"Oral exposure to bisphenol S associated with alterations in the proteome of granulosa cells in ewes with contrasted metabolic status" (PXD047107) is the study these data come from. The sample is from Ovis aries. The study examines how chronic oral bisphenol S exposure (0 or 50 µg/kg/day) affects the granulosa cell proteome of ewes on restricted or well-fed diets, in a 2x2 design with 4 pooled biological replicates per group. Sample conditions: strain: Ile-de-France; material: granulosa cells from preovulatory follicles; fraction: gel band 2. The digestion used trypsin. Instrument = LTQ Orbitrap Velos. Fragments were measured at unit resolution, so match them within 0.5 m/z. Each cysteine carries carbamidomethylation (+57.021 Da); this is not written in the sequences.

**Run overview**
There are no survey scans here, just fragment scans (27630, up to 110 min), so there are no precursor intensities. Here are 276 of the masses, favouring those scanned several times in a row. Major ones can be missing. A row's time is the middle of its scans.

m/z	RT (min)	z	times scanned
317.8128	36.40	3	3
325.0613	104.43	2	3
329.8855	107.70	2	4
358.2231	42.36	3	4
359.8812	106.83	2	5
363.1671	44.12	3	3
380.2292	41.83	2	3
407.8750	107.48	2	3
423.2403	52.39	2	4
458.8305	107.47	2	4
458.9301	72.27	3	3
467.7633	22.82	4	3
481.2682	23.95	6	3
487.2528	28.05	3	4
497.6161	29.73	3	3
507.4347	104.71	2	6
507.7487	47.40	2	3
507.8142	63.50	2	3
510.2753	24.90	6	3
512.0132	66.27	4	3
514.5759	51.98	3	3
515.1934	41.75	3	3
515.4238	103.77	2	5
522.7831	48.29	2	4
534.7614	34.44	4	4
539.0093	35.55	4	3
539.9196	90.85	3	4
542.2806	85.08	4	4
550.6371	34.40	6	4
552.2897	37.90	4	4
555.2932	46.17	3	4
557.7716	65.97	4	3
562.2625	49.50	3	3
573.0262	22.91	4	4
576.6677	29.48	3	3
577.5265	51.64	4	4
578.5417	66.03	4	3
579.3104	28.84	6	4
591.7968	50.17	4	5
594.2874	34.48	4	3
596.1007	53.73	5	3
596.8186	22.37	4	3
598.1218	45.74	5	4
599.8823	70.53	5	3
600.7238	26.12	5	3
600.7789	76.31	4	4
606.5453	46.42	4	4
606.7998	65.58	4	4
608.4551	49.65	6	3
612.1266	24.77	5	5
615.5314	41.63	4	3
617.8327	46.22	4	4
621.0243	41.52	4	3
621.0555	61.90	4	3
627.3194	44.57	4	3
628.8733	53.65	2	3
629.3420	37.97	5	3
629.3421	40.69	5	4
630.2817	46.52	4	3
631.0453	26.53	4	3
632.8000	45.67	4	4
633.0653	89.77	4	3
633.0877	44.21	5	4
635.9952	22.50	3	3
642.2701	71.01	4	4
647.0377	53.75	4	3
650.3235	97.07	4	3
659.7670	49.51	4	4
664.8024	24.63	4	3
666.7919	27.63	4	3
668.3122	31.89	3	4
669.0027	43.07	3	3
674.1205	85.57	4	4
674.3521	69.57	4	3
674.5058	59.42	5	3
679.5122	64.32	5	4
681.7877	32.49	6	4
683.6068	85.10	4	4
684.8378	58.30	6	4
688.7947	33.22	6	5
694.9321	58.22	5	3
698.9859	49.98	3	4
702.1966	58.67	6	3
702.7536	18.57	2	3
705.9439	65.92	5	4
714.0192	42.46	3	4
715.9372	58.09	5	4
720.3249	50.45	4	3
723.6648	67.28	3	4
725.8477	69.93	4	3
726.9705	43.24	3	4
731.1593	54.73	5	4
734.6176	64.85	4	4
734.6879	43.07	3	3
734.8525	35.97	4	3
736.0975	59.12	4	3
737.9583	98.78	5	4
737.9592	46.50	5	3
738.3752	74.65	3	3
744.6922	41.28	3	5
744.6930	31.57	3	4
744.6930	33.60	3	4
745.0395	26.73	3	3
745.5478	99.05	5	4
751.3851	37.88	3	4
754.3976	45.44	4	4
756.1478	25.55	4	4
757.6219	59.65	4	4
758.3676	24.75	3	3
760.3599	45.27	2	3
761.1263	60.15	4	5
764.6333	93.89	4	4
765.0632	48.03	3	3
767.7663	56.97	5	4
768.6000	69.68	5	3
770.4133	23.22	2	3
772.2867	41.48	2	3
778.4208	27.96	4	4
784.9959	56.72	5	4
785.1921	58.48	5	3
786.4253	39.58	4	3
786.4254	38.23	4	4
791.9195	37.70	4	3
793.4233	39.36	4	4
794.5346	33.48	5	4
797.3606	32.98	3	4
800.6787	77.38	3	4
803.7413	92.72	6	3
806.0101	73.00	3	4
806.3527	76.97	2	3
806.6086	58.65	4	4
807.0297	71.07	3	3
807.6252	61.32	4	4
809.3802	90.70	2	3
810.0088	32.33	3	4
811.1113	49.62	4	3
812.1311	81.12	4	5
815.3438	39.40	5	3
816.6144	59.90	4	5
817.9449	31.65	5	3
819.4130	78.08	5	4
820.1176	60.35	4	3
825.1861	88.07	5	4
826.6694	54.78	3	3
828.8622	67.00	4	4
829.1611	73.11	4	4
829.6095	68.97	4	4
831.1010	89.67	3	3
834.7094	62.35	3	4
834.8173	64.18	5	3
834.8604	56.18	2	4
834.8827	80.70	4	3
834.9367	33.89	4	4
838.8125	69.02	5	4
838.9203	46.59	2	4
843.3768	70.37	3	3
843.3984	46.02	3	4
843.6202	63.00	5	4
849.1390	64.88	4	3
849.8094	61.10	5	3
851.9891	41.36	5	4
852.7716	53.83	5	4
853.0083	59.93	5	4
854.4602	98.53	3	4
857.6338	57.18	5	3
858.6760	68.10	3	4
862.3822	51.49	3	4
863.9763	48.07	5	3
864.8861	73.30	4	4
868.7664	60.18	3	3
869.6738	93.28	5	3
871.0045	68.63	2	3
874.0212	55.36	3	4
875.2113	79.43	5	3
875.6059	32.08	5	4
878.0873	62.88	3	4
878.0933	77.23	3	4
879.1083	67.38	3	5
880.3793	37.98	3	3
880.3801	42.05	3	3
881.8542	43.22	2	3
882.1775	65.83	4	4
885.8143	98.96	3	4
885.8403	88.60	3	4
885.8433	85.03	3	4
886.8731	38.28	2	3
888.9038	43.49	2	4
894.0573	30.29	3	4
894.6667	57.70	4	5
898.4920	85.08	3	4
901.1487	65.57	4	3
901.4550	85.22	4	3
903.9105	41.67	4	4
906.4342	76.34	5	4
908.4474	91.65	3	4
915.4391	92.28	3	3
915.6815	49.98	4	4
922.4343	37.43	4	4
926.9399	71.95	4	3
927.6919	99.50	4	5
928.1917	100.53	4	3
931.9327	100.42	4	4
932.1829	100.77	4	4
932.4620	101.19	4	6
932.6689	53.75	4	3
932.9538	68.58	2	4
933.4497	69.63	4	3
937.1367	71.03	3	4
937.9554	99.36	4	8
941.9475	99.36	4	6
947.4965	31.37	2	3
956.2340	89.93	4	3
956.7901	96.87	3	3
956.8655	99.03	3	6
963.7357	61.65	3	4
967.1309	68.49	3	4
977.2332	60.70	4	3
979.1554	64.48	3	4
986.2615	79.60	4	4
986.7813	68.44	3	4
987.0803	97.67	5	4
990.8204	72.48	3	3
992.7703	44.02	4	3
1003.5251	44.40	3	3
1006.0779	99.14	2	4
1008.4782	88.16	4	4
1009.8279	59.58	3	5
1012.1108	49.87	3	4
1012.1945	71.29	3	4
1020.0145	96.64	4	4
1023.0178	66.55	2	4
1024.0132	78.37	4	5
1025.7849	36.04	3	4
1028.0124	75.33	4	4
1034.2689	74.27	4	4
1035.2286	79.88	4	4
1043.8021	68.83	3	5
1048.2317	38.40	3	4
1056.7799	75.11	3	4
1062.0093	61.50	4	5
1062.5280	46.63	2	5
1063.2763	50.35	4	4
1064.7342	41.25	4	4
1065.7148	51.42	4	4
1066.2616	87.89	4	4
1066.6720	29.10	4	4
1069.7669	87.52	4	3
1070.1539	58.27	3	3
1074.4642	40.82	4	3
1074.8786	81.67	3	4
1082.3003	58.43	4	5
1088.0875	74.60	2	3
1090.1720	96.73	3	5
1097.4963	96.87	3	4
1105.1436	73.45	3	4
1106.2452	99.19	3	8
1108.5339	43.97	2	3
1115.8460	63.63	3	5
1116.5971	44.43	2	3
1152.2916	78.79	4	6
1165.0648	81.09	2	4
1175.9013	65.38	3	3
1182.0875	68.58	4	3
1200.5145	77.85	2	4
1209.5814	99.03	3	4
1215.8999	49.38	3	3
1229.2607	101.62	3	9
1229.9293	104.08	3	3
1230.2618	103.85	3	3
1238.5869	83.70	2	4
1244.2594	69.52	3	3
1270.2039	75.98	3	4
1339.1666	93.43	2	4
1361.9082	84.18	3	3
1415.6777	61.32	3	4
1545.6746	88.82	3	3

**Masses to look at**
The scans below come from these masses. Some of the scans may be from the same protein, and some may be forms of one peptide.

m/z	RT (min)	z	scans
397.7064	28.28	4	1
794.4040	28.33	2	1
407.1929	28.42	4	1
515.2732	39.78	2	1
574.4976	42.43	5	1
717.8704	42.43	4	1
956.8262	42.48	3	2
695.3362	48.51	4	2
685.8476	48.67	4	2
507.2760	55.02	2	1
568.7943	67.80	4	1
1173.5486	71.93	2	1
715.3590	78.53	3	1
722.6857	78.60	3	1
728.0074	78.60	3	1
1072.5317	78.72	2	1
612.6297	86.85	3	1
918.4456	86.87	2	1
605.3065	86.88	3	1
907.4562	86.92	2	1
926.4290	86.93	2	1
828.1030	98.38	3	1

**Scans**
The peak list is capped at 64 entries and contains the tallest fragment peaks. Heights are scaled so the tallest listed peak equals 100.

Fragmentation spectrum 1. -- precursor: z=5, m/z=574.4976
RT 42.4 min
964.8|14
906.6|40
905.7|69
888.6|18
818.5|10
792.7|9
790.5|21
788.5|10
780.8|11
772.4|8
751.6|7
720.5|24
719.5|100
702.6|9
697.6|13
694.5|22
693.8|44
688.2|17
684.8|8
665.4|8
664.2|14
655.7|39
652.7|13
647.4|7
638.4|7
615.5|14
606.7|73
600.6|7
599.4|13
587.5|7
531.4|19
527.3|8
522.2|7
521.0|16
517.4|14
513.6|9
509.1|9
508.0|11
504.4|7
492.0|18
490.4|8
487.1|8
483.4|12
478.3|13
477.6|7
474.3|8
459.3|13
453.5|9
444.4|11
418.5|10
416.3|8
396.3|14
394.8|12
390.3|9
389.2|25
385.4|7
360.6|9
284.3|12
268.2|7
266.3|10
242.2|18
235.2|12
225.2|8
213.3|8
Best candidate: KIFTNDADFSGITNDHKPAVSQVVHK
Reliability: confident, 99%
Protein: Uncharacterized protein (A0AC11BDH1)
Labelled peaks:
  284.3 y2
  697.6 y6
  964.8 y9
  615.5 y11++
  780.8 y14++
  521.0 y14+++
  606.7 y17+++
  693.8 y19+++
  389.2 b3
  490.4 b4
  719.5 b6
  360.6 b6++
  790.5 b7
  905.7 b8
  453.5 b8++
  266.3 y2-H2O
  225.2 b2-NH3
  587.5 b5-NH3
  655.7 y18+++ or b12++
  390.3 b3 isotope
  720.5 b6 isotope
  906.6 b8 isotope

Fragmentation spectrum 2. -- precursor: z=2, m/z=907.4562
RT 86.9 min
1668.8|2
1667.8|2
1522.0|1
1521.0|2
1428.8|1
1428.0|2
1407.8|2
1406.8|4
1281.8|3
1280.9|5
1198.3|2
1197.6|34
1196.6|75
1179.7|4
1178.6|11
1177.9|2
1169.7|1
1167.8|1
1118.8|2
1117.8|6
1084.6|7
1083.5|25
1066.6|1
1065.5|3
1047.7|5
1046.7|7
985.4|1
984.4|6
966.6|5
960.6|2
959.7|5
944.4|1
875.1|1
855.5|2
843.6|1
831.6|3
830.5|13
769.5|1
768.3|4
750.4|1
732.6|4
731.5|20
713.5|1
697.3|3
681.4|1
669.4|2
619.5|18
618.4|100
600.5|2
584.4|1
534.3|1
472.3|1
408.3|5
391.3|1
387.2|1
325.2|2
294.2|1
Best candidate: DAEAFYASEVLPINFK
Reliability: confident, 99%
Protein: Uncharacterized protein (A0AC11BDH1)
Labelled peaks:
  294.2 y2
  408.3 y3
  618.4 y5
  731.5 y6
  830.5 y7
  959.7 y8
  1046.7 y9
  1117.8 y10
  1280.9 y11
  387.2 b4
  534.3 b5
  697.3 b6
  768.3 b7
  855.5 b8
  984.4 b9
  1083.5 b10
  1196.6 b11
  1406.8 b13
  1521.0 b14
  966.6 b9-H2O
  1065.5 b10-H2O
  1178.6 b11-H2O
  619.5 y5 isotope
  732.6 y6 isotope
  769.5 b7 isotope
  831.6 y7 isotope
  960.6 y8 isotope
  985.4 b9 isotope
  1047.7 y9 isotope
  1066.6 b10-H2O isotope
  1084.6 b10 isotope
  1118.8 y10 isotope
  1179.7 b11-H2O isotope
  1197.6 b11 isotope
  1281.8 y11 isotope
  1407.8 b13 isotope
  1522.0 b14 isotope

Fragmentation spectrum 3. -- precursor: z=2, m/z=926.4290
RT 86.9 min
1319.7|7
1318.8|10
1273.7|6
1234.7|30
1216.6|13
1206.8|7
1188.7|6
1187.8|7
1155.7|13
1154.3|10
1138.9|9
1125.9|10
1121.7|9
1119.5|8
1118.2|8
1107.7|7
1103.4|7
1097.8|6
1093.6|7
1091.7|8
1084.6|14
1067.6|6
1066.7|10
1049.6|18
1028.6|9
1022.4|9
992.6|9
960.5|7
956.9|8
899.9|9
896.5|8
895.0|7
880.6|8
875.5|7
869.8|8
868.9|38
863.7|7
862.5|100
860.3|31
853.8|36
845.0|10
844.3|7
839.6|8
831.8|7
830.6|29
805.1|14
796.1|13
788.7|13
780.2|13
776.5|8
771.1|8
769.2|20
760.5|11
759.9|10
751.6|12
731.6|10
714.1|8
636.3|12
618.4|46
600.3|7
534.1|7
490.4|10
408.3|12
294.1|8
Against scan 2, the neutral mass is about 37.95 Da heavier. The peaks in common include that scan's y2, y3, y5, y6 and y7. Shifted by that mass: that scan's b9 to 1022.4, b11 to 1234.7, y9 to 1084.6, y10 to 1155.7, y11 to 1318.8.
Best candidate: DAEAFYASEVLPINFK with a calcium ion in place of two protons (+37.947 Da); the site is not settled
Reliability: probable, 90%
Protein: Uncharacterized protein (A0AC11BDH1)
Labelled peaks:
  294.1 y2
  408.3 y3
  618.4 y5
  731.6 y6
  830.6 y7
  1084.6 y9
  1155.7 y10
  1318.8 y11
  769.2 y13++
  868.9 y15++
  1022.4 b9
  1234.7 b11
  490.4 y8-H2O++
  1066.7 y9-H2O
  860.3 y15-H2O++
  1103.4 b10-H2O
  1216.6 b11-H2O
  1093.6 a10
  831.8 y7 isotope
  1319.7 y11 isotope

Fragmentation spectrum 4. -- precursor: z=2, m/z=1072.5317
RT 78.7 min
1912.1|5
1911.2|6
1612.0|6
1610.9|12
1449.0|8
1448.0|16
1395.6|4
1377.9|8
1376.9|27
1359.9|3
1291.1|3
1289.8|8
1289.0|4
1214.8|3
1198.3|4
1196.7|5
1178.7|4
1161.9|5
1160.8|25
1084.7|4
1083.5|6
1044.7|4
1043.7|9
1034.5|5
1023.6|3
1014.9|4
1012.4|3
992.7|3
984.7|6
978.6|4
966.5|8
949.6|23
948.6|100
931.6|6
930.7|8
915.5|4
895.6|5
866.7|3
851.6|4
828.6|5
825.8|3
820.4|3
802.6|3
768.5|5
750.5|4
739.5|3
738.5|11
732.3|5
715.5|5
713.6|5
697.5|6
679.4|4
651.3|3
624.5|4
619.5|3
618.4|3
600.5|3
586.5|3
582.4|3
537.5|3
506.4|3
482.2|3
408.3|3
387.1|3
Against scan 2, this peptide measures about 330.15 Da heavier. Shared peaks include that scan's b6, b7, b10 and b11. Moved by the same mass: that scan's y2 to 624.5 (y5 here), y3 to 738.5 (y6 here), y5 to 948.6 (y8 here), y7 to 1160.8 (y10 here), y8 to 1289.8 (y11 here).
Best candidate: DAEAFYASEVLPINFKDSK
Reliability: confident, 99%
Protein: Uncharacterized protein (A0AC11BDH1)
Labelled peaks:
  624.5 y5
  738.5 y6
  851.6 y7
  948.6 y8
  1160.8 y10
  1289.8 y11
  1376.9 y12
  1448.0 y13
  1610.9 y14
  697.5 b6
  768.5 b7
  1083.5 b10
  1196.7 b11
  1911.2 b17
  930.7 y8-H2O
  1043.7 y9-H2O
  1359.9 y12-NH3
  679.4 b6-H2O
  750.5 b7-H2O
  966.5 b9-H2O
  1178.7 b11-H2O
  506.4 a5
  739.5 y6 isotope
  949.6 y8 isotope
  1161.9 y10 isotope
  1377.9 y12 isotope
  1449.0 y13 isotope
  1612.0 y14 isotope
  1912.1 b17 isotope

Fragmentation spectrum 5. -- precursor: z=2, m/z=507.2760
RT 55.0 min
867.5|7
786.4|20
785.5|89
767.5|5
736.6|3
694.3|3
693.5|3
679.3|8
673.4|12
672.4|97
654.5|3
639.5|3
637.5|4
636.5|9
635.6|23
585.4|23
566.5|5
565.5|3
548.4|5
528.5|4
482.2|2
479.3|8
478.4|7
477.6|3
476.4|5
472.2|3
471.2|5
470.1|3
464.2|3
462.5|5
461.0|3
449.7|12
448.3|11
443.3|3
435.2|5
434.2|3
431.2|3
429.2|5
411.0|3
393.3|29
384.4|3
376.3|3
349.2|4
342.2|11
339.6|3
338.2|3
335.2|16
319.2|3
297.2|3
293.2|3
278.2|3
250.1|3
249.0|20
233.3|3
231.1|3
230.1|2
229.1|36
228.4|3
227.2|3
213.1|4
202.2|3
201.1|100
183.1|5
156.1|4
Best candidate: DILSHLGMK
Reliability: confident, 99%
Protein: Uncharacterized protein (A0AC11BDH1)
Labelled peaks:
  278.2 y2
  335.2 y3
  448.3 y4
  585.4 y5
  672.4 y6
  785.5 y7
  393.3 y7++
  449.7 y8++
  229.1 b2
  342.2 b3
  429.2 b4
  566.5 b5
  679.3 b6
  736.6 b7
  867.5 b8
  431.2 y4-NH3
  767.5 y7-H2O
  548.4 b5-H2O
  201.1 a2
  673.4 y6 isotope
  786.4 y7 isotope

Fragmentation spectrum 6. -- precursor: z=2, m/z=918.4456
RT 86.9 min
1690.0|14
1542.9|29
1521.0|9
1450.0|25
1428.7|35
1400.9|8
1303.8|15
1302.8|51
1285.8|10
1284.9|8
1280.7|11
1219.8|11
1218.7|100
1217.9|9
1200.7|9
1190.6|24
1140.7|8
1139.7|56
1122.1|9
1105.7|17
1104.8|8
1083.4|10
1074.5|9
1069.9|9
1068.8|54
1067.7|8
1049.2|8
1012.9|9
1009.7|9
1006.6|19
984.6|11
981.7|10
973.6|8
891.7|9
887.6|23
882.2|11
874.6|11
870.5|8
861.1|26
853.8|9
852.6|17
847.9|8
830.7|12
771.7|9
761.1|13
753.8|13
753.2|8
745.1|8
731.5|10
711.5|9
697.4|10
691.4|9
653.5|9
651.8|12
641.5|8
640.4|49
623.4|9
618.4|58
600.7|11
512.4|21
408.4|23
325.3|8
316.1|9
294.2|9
Against scan 2, the neutral mass is about 21.98 Da heavier. Shared peaks include scan 2's b6, y3, y5, y6 and y7. Shifted by that mass: scan 2's b9 to 1006.6, b10 to 1105.7, b11 to 1218.7, b13 to 1428.7, b14 to 1542.9.
Best candidate: DAEAFYASEVLPINFK plus a sodium ion in place of a proton (+21.982 Da), site not determined
Reliability: probable, 90%
Protein: Uncharacterized protein (A0AC11BDH1)
Labelled peaks:
  408.4 y3
  618.4 y5
  731.5 y6
  830.7 y7
  981.7 y8
  1068.8 y9
  1139.7 y10
  1302.8 y11
  1450.0 y12
  1521.0 y13
  761.1 y13++
  861.1 y15++
  697.4 b6
  1006.6 b9
  1105.7 b10
  1218.7 b11
  1428.7 b13
  1542.9 b14
  1690.0 b15
  1285.8 y11-NH3
  1200.7 b11-H2O
  1400.9 a13
  1069.9 y9 isotope
  1140.7 y10 isotope
  1219.8 b11 isotope
  1303.8 y11 isotope

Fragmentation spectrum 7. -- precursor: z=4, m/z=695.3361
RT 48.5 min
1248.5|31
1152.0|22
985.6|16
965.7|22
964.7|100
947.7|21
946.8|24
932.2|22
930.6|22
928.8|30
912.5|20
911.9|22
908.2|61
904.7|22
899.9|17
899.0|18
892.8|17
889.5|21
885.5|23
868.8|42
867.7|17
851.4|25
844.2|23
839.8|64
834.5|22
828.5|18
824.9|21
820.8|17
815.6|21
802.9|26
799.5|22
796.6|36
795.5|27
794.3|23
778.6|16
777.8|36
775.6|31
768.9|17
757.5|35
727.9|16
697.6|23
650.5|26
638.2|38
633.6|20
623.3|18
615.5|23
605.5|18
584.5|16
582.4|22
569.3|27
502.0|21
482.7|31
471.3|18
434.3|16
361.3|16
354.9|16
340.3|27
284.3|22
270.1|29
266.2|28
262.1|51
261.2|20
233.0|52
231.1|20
Compared with scan 1, this peptide measures about 90.14 Da lighter. The peaks in common include scan 1's y2, y6, y9 and y11++. Moved by the same mass: that scan's b8 to 815.6 (b7 here).
Best candidate: IFTNDADFSGITNDHKPAVSQVVHK + a potassium ion in place of a proton (+37.956 Da) (site open)
Reliability: probable, 90%
Protein: Uncharacterized protein (A0AC11BDH1)
Labelled peaks:
  284.3 y2
  482.7 y4
  697.6 y6
  796.6 y7
  867.7 y8
  964.7 y9
  615.5 y11++
  889.5 y24+++
  261.2 b2
  815.6 b7
  775.6 b14++
  844.2 b15++
  908.2 b16++
  638.2 b17+++
  1248.5 b23++
  266.2 y2-H2O
  965.7 y9 isotope

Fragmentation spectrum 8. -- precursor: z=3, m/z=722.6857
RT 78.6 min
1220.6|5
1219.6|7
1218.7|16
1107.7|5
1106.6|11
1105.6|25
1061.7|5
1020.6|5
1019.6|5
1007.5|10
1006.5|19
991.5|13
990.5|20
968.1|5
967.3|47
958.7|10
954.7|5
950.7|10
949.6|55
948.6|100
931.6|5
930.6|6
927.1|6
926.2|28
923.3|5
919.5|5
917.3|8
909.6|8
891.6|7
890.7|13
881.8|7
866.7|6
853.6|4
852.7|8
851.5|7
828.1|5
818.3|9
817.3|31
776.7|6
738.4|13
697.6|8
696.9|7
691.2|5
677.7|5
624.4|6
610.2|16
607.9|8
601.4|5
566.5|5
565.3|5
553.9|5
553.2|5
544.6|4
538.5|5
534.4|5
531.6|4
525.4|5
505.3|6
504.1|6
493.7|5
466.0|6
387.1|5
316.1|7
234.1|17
Relative to scan 4, this peptide measures about 21.99 Da heavier. Recurring here: scan 4's b6, y5, y6, y7 and y8. Shifted by that mass: scan 4's b10 to 1105.6, b11 to 1218.7.
Best candidate: DAEAFYASEVLPINFKDSK and a sodium ion in place of a proton (+21.982 Da), position not fixed by the fragments
Reliability: probable, 90%
Protein: Uncharacterized protein (A0AC11BDH1)
Labelled peaks:
  234.1 y2
  624.4 y5
  738.4 y6
  851.5 y7
  948.6 y8
  1061.7 y9
  531.6 y9++
  817.3 y14++
  890.7 y15++
  926.2 y16++
  990.5 y17++
  316.1 b3
  534.4 b5
  697.6 b6
  1006.5 b9
  1105.6 b10
  1218.7 b11
  610.2 b11++
  909.6 b16++
  967.3 b17++
  930.6 y8-H2O
  917.3 y16-H2O++
  949.6 y8 isotope
  1007.5 b9 isotope
  1106.6 b10 isotope
  1219.6 b11 isotope

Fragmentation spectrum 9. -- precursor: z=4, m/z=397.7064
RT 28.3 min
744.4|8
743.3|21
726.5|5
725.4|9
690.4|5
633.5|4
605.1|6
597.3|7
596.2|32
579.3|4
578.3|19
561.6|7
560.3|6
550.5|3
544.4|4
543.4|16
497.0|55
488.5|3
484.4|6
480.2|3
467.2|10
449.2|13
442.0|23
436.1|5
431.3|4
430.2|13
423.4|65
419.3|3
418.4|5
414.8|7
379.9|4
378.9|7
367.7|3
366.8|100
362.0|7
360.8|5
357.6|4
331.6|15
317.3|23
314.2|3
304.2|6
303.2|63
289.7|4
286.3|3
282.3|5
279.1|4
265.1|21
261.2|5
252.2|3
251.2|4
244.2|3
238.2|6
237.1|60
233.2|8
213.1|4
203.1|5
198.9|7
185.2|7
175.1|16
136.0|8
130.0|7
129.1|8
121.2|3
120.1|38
Best candidate: TYDSEFLVSKDKR
Reliability: confident, 99%
Protein: Uncharacterized protein (A0AC11BDH1)
Labelled peaks:
  175.1 y1
  303.2 y2
  317.3 y5++
  366.8 y6++
  423.4 y7++
  497.0 y8++
  331.6 y8+++
  442.0 y11+++
  265.1 b2
  467.2 b4
  596.2 b5
  743.3 b6
  449.2 b4-H2O
  578.3 b5-H2O
  237.1 a2
  120.1 imm. F
  579.3 b5-H2O isotope
  597.3 b5 isotope
  744.4 b6 isotope

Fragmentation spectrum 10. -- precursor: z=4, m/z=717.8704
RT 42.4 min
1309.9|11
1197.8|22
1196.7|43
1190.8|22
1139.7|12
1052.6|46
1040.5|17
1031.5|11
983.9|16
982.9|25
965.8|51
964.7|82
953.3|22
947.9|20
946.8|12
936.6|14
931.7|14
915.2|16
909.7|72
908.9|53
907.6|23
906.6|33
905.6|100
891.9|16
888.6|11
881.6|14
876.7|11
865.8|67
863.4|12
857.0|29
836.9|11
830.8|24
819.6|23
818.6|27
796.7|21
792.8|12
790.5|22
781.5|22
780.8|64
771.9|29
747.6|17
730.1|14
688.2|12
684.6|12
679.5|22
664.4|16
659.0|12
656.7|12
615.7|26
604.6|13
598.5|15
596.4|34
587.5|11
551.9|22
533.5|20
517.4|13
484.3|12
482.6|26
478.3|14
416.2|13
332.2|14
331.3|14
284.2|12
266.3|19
Same neutral mass as scan 1, in a different charge state and at about the same time. Recurring here: scan 1's b7, b8, y2, y9, y11++ and y14++.
Best candidate: KIFTNDADFSGITNDHKPAVSQVVHK
Reliability: confident, 99%
Protein: Uncharacterized protein (A0AC11BDH1)
Labelled peaks:
  284.2 y2
  482.6 y4
  796.7 y7
  964.7 y9
  615.7 y11++
  730.1 y13++
  780.8 y14++
  865.8 y16++
  982.9 y18++
  1040.5 y19++
  790.5 b7
  905.6 b8
  1052.6 b9
  1139.7 b10
  1196.7 b11
  953.3 b17++
  266.3 y2-H2O
  679.5 y6-H2O
  587.5 b5-NH3
  888.6 b8-NH3
  906.6 b8 isotope
  965.8 y9 isotope
  1197.8 b11 isotope

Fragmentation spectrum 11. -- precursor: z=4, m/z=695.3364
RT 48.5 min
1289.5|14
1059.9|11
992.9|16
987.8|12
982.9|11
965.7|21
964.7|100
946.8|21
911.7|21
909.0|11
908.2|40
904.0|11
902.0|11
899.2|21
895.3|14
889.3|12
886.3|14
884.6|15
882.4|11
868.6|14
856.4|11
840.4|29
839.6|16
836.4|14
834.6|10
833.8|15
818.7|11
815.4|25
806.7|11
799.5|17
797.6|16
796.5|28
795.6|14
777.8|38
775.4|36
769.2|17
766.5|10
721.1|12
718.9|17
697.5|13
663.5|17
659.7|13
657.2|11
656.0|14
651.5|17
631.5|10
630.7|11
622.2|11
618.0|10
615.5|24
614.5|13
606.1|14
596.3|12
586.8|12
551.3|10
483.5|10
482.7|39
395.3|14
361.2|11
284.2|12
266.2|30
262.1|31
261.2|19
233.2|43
Same precursor as scan 7 and at about the same time. The peaks in common include that scan's b7, b14++, b16++, y2, y6, y7, y9 and y11++.
Best candidate: IFTNDADFSGITNDHKPAVSQVVHK with a potassium ion in place of a proton (+37.956 Da); the site is not settled
Reliability: probable, 90%
Protein: Uncharacterized protein (A0AC11BDH1)
Labelled peaks:
  284.2 y2
  697.5 y6
  796.5 y7
  964.7 y9
  482.7 y9++
  615.5 y11++
  806.7 y22+++
  840.4 y23+++
  261.2 b2
  815.4 b7
  775.4 b14++
  908.2 b16++
  266.2 y2-H2O
  721.1 y13-H2O++
  233.2 a2
  766.5 b14-H2O++ or b21+++
  797.6 y7 isotope
  965.7 y9 isotope

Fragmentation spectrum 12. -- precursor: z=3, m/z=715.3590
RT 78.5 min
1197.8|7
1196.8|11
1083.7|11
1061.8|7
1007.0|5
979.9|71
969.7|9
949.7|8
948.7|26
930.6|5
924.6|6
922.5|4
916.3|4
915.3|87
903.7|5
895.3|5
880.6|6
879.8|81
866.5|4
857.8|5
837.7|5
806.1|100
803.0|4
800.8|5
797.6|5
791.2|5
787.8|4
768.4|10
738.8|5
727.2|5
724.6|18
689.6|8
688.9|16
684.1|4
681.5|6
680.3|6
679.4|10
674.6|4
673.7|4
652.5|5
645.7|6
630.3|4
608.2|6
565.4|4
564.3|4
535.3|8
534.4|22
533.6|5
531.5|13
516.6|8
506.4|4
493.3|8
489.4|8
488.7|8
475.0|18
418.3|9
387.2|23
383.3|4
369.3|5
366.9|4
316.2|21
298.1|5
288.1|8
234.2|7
The same neutral mass as scan 4, in a different charge state and at about the same time. Shared peaks include that scan's b7, b10, b11 and y8.
Best candidate: DAEAFYASEVLPINFKDSK
Reliability: confident, 99%
Protein: Uncharacterized protein (A0AC11BDH1)
Labelled peaks:
  234.2 y2
  948.7 y8
  475.0 y8++
  1061.8 y9
  531.5 y9++
  645.7 y11++
  688.9 y12++
  724.6 y13++
  806.1 y14++
  879.8 y15++
  915.3 y16++
  979.9 y17++
  316.2 b3
  387.2 b4
  534.4 b5
  768.4 b7
  1083.7 b10
  1196.8 b11
  930.6 y8-H2O
  369.3 b4-H2O
  679.4 b6-H2O
  288.1 a3
  535.3 b5 isotope
  949.7 y8 isotope
  1197.8 b11 isotope

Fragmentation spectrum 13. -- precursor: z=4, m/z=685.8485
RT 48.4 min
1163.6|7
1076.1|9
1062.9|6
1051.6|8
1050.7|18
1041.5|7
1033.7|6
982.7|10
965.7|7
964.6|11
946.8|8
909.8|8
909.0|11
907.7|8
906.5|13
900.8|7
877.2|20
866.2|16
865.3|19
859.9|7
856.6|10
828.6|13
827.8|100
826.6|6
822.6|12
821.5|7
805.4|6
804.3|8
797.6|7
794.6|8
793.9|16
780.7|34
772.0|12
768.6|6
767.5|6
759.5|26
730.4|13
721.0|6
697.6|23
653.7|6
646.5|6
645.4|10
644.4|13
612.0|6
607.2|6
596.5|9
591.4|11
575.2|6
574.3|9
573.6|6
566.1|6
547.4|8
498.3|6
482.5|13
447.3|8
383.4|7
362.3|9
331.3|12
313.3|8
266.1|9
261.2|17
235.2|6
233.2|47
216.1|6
Compared with scan 7, the neutral mass is about 37.95 Da lighter. Shared peaks include scan 7's b2, y4, y6 and y9.
Best candidate: IFTNDADFSGITNDHKPAVSQVVHK
Reliability: confident, 99%
Protein: Uncharacterized protein (A0AC11BDH1)
Labelled peaks:
  383.4 y3
  482.5 y4
  697.6 y6
  964.6 y9
  730.4 y13++
  780.7 y14++
  909.0 y17++
  982.7 y18++
  1076.1 y20++
  793.9 y22+++
  827.8 y23+++
  261.2 b2
  362.3 b3
  591.4 b5
  856.6 y16-H2O++
  574.3 b5-NH3
  644.4 b6-H2O
  759.5 b7-H2O
  906.5 b8-H2O
  1050.7 b10-H2O
  1163.6 b11-H2O
  233.2 a2
  965.7 y9 isotope

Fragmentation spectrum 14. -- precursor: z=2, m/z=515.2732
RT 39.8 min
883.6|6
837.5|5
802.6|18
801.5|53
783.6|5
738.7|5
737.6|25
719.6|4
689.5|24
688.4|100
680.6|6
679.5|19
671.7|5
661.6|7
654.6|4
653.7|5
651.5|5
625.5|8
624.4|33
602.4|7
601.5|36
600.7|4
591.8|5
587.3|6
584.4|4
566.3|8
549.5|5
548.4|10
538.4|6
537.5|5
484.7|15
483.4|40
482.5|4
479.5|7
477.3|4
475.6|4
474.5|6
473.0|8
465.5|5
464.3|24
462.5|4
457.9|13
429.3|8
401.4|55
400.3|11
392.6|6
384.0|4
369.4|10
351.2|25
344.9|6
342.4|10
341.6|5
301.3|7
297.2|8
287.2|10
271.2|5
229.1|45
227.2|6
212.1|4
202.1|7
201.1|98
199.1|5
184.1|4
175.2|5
Relative to scan 5, this peptide measures about 15.99 Da heavier. Shared peaks include that scan's b2, b3, b4, b5 and b6. Shifted by that mass: that scan's b8 to 883.6, y3 to 351.2, y4 to 464.3, y5 to 601.5, y6 to 688.4.
Best candidate: DILSHLGM(+15.99)K
Reliability: confident, 99%
Protein: Uncharacterized protein (A0AC11BDH1)
Labelled peaks:
  351.2 y3
  464.3 y4
  601.5 y5
  301.3 y5++
  688.4 y6
  801.5 y7
  401.4 y7++
  457.9 y8++
  229.1 b2
  342.4 b3
  429.3 b4
  566.3 b5
  679.5 b6
  883.6 b8
  584.4 y5-NH3
  548.4 b5-H2O
  538.4 a5
  651.5 a6
  602.4 y5 isotope
  680.6 b6 isotope
  689.5 y6 isotope
  802.6 y7 isotope

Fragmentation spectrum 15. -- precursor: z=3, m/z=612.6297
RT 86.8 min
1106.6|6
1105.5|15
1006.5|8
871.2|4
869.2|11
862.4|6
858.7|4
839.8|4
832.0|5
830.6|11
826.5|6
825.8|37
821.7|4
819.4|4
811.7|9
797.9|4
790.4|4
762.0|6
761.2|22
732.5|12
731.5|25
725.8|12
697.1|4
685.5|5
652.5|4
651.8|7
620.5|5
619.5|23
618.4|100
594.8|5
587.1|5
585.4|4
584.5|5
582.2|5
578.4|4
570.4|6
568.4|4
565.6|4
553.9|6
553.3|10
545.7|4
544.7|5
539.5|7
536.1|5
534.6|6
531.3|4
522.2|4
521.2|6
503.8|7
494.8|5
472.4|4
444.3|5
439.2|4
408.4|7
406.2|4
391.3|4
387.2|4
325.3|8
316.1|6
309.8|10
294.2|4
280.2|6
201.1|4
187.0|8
The same neutral mass as scan 6, in a different charge state and at about the same time. Shared peaks include scan 6's b9, b10, y3, y5, y6, y7 and y13++.
Best candidate: DAEAFYASEVLPINFK with a sodium ion in place of a proton (+21.982 Da) (unlocalised)
Reliability: probable, 90%
Protein: Uncharacterized protein (A0AC11BDH1)
Labelled peaks:
  294.2 y2
  408.4 y3
  618.4 y5
  309.8 y5++
  731.5 y6
  830.6 y7
  570.4 y10++
  725.8 y12++
  761.2 y13++
  825.8 y14++
  316.1 b3
  387.2 b4
  1006.5 b9
  503.8 b9++
  1105.5 b10
  553.3 b10++
  391.3 y3-NH3
  619.5 y5 isotope
  732.5 y6 isotope
  1106.6 b10 isotope

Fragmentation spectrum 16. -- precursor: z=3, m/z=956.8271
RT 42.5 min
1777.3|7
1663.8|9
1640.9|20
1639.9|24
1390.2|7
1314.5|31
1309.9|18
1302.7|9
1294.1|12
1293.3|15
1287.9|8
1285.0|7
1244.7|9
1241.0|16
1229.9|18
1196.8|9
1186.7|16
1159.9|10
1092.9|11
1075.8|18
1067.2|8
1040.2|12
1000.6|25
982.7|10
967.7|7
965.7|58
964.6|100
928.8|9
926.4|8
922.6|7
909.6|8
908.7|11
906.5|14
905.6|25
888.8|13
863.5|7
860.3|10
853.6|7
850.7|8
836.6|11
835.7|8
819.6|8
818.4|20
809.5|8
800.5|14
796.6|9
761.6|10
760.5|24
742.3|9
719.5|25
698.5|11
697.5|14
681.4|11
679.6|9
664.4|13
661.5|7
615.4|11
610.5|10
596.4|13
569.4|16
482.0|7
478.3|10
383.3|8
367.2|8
Same neutral mass as scan 10, in a different charge state and at about the same time. Recurring here: scan 10's b8, b11, y7, y9, y11++, y18++ and y19++.
Best candidate: KIFTNDADFSGITNDHKPAVSQVVHK
Reliability: confident, 99%
Protein: Uncharacterized protein (A0AC11BDH1)
Labelled peaks:
  383.3 y3
  610.5 y5
  697.5 y6
  796.6 y7
  964.6 y9
  1229.9 y11
  615.4 y11++
  982.7 y18++
  1040.2 y19++
  1075.8 y20++
  1241.0 y23++
  1314.5 y24++
  719.5 b6
  905.6 b8
  1196.8 b11
  1639.9 b15
  1293.3 b24++
  679.6 y6-H2O
  906.5 b8 isotope
  965.7 y9 isotope
  1640.9 b15 isotope

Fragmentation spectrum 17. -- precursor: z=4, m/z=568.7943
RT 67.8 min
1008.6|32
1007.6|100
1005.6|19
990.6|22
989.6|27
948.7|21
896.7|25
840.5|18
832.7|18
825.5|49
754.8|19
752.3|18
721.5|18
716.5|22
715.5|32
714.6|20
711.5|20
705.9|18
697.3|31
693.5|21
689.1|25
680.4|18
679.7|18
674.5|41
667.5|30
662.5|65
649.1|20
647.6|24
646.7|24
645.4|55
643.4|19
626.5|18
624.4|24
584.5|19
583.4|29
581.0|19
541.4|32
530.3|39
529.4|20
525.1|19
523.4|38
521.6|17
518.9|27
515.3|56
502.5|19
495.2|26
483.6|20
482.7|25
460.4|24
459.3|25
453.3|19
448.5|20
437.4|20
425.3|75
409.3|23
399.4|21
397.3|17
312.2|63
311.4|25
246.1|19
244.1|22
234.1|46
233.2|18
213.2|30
Compared with scan 12, this peptide measures about 128.09 Da heavier. Recurring here: that scan's y2, y8, y11++ and y12++. Moved by the same mass: that scan's b4 to 515.3 (b5 here), b5 to 662.5 (b6 here), b7 to 896.7 (b8 here).
Best candidate: KDAEAFYASEVLPINFKDSK
Reliability: probable, 95%
Protein: Uncharacterized protein (A0AC11BDH1)
Labelled peaks:
  234.1 y2
  624.4 y5
  948.7 y8
  645.4 y11++
  689.1 y12++
  244.1 b2
  515.3 b5
  662.5 b6
  825.5 b7
  896.7 b8
  711.5 b13++
  721.5 y6-NH3
  715.5 y19+++ or y13-H2O++

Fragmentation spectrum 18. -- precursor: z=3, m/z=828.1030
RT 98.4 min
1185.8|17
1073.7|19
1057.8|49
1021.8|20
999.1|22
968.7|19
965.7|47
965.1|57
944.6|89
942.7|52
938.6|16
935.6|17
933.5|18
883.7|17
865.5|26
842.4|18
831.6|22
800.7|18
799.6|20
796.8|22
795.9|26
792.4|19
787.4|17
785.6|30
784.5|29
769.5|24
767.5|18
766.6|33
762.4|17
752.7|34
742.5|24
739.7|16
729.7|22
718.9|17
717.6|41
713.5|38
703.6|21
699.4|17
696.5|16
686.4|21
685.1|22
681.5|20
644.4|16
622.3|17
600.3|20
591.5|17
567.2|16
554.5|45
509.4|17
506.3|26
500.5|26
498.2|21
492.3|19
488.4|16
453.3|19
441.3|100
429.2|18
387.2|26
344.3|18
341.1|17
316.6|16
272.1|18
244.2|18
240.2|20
Best candidate: LFNDHDQLTDLILLNYIFFK
Reliability: confident, 99%
Protein: Uncharacterized protein (A0AC11BDH1)
Labelled peaks:
  441.3 y3
  554.5 y4
  717.6 y5
  831.6 y6
  944.6 y7
  1057.8 y8
  742.5 b6
  713.5 b12++
  883.7 b15++
  965.1 b16++
  1021.8 b17++
  591.5 b10-H2O++

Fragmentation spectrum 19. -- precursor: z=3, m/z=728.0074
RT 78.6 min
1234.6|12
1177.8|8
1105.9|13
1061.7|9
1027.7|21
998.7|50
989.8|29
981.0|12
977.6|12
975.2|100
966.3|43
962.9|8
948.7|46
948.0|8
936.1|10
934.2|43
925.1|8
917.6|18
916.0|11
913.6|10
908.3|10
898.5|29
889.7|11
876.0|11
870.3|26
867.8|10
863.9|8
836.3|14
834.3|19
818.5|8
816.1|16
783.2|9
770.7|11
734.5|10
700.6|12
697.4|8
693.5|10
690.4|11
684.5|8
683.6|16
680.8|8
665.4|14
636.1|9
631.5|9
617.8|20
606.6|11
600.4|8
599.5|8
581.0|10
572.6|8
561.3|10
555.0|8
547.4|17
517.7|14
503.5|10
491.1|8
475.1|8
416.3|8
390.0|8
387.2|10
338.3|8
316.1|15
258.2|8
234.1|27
Relative to scan 12, the neutral mass is about 37.95 Da heavier. The peaks in common include scan 12's b3, b4, y2, y8, y8++ and y9. Shifted by that mass, divided by the ion's charge: that scan's b11 to 1234.6, y15++ to 898.5, y16++ to 934.2, y17++ to 998.7.
Best candidate: DAEAFYASEVLPINFKDSK with a potassium ion in place of a proton (+37.956 Da); the site is not settled
Reliability: probable, 90%
Protein: Uncharacterized protein (A0AC11BDH1)
Labelled peaks:
  234.1 y2
  948.7 y8
  475.1 y8++
  1061.7 y9
  581.0 y10++
  898.5 y15++
  599.5 y15+++
  934.2 y16++
  998.7 y17++
  316.1 b3
  387.2 b4
  697.4 b6
  561.3 b10++
  1234.6 b11
  617.8 b11++
  917.6 b16++
  975.2 b17++
  966.3 b17-H2O++

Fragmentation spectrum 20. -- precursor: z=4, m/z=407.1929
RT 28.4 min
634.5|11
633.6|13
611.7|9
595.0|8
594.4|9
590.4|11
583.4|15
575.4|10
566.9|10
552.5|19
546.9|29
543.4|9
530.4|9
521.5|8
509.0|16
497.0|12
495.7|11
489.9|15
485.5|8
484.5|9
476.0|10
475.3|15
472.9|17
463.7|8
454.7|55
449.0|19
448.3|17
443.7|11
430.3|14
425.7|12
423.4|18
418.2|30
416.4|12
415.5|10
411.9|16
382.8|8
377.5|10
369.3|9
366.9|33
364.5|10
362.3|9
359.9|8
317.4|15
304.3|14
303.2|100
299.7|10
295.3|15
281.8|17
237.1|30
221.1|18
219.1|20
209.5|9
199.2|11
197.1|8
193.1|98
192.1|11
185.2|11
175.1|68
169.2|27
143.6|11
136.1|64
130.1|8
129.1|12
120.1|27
Compared with scan 9, the neutral mass is about 37.95 Da heavier. The peaks in common include that scan's y1, y2, y6++, y7++ and y8++. Shifted by that mass, divided by the ion's charge: scan 9's y11+++ to 454.7.
Best candidate: TYDSEFLVSKDKR plus a calcium ion in place of two protons (+37.947 Da), site not determined
Reliability: probable, 90%
Protein: Uncharacterized protein (A0AC11BDH1)
Labelled peaks:
  175.1 y1
  303.2 y2
  418.2 y3
  366.9 y6++
  423.4 y7++
  497.0 y8++
  454.7 y11+++
  120.1 imm. F
  136.1 imm. Y

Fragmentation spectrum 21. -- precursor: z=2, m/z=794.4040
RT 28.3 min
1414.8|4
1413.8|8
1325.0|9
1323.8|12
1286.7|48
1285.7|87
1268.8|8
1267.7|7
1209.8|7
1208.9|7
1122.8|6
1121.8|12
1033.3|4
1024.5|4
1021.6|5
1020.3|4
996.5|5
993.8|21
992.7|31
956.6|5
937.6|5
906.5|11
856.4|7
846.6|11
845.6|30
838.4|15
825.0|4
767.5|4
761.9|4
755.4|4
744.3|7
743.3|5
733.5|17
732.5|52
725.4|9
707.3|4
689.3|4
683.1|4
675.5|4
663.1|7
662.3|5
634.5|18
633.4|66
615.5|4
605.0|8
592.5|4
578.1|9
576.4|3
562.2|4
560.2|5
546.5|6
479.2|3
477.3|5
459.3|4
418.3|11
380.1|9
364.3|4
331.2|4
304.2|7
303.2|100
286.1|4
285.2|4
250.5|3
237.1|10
Best candidate: TYDSEFLVSKDKR
Reliability: confident, 99%
Protein: Uncharacterized protein (A0AC11BDH1)
Labelled peaks:
  303.2 y2
  418.3 y3
  546.5 y4
  633.4 y5
  732.5 y6
  845.6 y7
  992.7 y8
  1121.8 y9
  1208.9 y10
  605.0 y10++
  1323.8 y11
  380.1 b3
  743.3 b6
  856.4 b7
  1285.7 b11
  1413.8 b12
  285.2 y2-H2O
  615.5 y5-H2O
  725.4 b6-H2O
  838.4 b7-H2O
  937.6 b8-H2O
  1024.5 b9-H2O
  1267.7 b11-H2O
  237.1 a2
  634.5 y5 isotope
  733.5 y6 isotope
  846.6 y7 isotope
  993.8 y8 isotope
  1122.8 y9 isotope
  1286.7 b11 isotope
  1325.0 y11 isotope
  1414.8 b12 isotope

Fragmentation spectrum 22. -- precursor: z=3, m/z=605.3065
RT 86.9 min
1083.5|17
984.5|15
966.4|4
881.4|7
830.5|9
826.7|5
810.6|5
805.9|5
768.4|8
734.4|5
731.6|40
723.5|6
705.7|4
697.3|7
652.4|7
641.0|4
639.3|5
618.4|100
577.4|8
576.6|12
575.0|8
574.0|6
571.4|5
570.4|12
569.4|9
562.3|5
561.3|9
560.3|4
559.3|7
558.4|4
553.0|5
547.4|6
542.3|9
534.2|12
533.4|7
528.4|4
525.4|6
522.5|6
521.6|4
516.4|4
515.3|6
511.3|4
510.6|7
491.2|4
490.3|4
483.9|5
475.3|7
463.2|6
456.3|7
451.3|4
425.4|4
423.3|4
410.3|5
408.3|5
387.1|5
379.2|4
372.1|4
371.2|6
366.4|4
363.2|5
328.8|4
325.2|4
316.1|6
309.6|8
Same neutral mass as scan 2, in a different charge state and at about the same time. Recurring here: scan 2's b6, b7, b9, b10, y3, y5, y6 and y7.
Best candidate: DAEAFYASEVLPINFK
Reliability: confident, 99%
Protein: Uncharacterized protein (A0AC11BDH1)
Labelled peaks:
  408.3 y3
  618.4 y5
  309.6 y5++
  731.6 y6
  830.5 y7
  641.0 y11++
  316.1 b3
  387.1 b4
  534.2 b5
  697.3 b6
  768.4 b7
  984.5 b9
  1083.5 b10
  542.3 b10++

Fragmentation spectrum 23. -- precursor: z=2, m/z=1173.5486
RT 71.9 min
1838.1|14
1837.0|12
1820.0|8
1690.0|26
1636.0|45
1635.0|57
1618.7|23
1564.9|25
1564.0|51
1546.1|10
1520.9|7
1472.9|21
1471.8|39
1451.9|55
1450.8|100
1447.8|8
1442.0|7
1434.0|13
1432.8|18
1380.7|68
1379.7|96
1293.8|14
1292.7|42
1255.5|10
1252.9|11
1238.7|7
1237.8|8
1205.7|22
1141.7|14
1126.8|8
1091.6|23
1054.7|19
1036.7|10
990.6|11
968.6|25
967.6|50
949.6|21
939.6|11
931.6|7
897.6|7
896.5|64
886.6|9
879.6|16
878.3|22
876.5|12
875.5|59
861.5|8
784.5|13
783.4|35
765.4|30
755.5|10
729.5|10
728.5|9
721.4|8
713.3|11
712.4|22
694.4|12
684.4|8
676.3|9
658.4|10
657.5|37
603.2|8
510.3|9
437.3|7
Best candidate: GTSVDDHALASSNTDFAFSLYK
Reliability: confident, 99%
Protein: Uncharacterized protein (A0AC11BDH1)
Labelled peaks:
  510.3 y4
  657.5 y5
  728.5 y6
  875.5 y7
  990.6 y8
  1091.6 y9
  1205.7 y10
  1292.7 y11
  1379.7 y12
  1450.8 y13
  1564.0 y14
  1635.0 y15
  886.6 y16++
  712.4 b7
  783.4 b8
  896.5 b9
  967.6 b10
  1054.7 b11
  1141.7 b12
  1255.5 b13
  1471.8 b15
  1618.7 b16
  1690.0 b17
  1837.0 b18
  1432.8 y13-H2O
  694.4 b7-H2O
  765.4 b8-H2O
  949.6 b10-H2O
  1820.0 b18-NH3
  684.4 a7
  755.5 a8
  939.6 a10
  658.4 y5 isotope
  713.3 b7 isotope
  784.5 b8 isotope
  876.5 y7 isotope
  897.6 b9 isotope
  968.6 b10 isotope
  1293.8 y11 isotope
  1380.7 y12 isotope
  1434.0 y13-H2O isotope
  1451.9 y13 isotope
  1472.9 b15 isotope
  1564.9 y14 isotope
  1636.0 y15 isotope
  1838.1 b18 isotope

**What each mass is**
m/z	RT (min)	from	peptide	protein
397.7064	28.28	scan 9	TYDSEFLVSKDKR	Uncharacterized protein (A0AC11BDH1)
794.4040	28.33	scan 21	TYDSEFLVSKDKR	Uncharacterized protein (A0AC11BDH1)
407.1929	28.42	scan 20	TYDSEFLVSKDKR with a calcium ion in place of two protons (+37.947 Da); the site is not settled	Uncharacterized protein (A0AC11BDH1)
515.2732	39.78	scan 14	DILSHLGM(+15.99)K	Uncharacterized protein (A0AC11BDH1)
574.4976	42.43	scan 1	KIFTNDADFSGITNDHKPAVSQVVHK	Uncharacterized protein (A0AC11BDH1)
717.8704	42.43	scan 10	KIFTNDADFSGITNDHKPAVSQVVHK	Uncharacterized protein (A0AC11BDH1)
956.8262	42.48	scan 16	KIFTNDADFSGITNDHKPAVSQVVHK	Uncharacterized protein (A0AC11BDH1)
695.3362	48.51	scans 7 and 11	IFTNDADFSGITNDHKPAVSQVVHK and a potassium ion in place of a proton (+37.956 Da), position not fixed by the fragments	Uncharacterized protein (A0AC11BDH1)
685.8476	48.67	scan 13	IFTNDADFSGITNDHKPAVSQVVHK	Uncharacterized protein (A0AC11BDH1)
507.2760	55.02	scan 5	DILSHLGMK	Uncharacterized protein (A0AC11BDH1)
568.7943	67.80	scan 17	KDAEAFYASEVLPINFKDSK	Uncharacterized protein (A0AC11BDH1)
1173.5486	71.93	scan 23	GTSVDDHALASSNTDFAFSLYK	Uncharacterized protein (A0AC11BDH1)
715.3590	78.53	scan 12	DAEAFYASEVLPINFKDSK	Uncharacterized protein (A0AC11BDH1)
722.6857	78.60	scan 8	DAEAFYASEVLPINFKDSK plus a sodium ion in place of a proton (+21.982 Da), site not determined	Uncharacterized protein (A0AC11BDH1)
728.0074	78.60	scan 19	DAEAFYASEVLPINFKDSK, carrying a potassium ion in place of a proton (+37.956 Da) at an undetermined site	Uncharacterized protein (A0AC11BDH1)
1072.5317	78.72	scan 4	DAEAFYASEVLPINFKDSK	Uncharacterized protein (A0AC11BDH1)
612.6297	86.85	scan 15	DAEAFYASEVLPINFK with a sodium ion in place of a proton (+21.982 Da) (unlocalised)	Uncharacterized protein (A0AC11BDH1)
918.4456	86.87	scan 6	DAEAFYASEVLPINFK + a sodium ion in place of a proton (+21.982 Da) (site open)	Uncharacterized protein (A0AC11BDH1)
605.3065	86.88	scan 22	DAEAFYASEVLPINFK	Uncharacterized protein (A0AC11BDH1)
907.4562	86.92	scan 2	DAEAFYASEVLPINFK	Uncharacterized protein (A0AC11BDH1)
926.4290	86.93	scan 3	DAEAFYASEVLPINFK plus a calcium ion in place of two protons (+37.947 Da), site not determined	Uncharacterized protein (A0AC11BDH1)
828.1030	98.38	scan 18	LFNDHDQLTDLILLNYIFFK	Uncharacterized protein (A0AC11BDH1)

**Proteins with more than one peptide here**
- Scans 1, 2, 3, 4, 5, 6, 7, 8, 9, 10, 11, 12, 13, 14, 15, 16, 17, 18, 19, 20, 21, 22 and 23: 9 peptides of Uncharacterized protein (A0AC11BDH1). These scans cover residues 97-118, 211-230, 251-270, 282-294 and 381-415 of its 475 residues.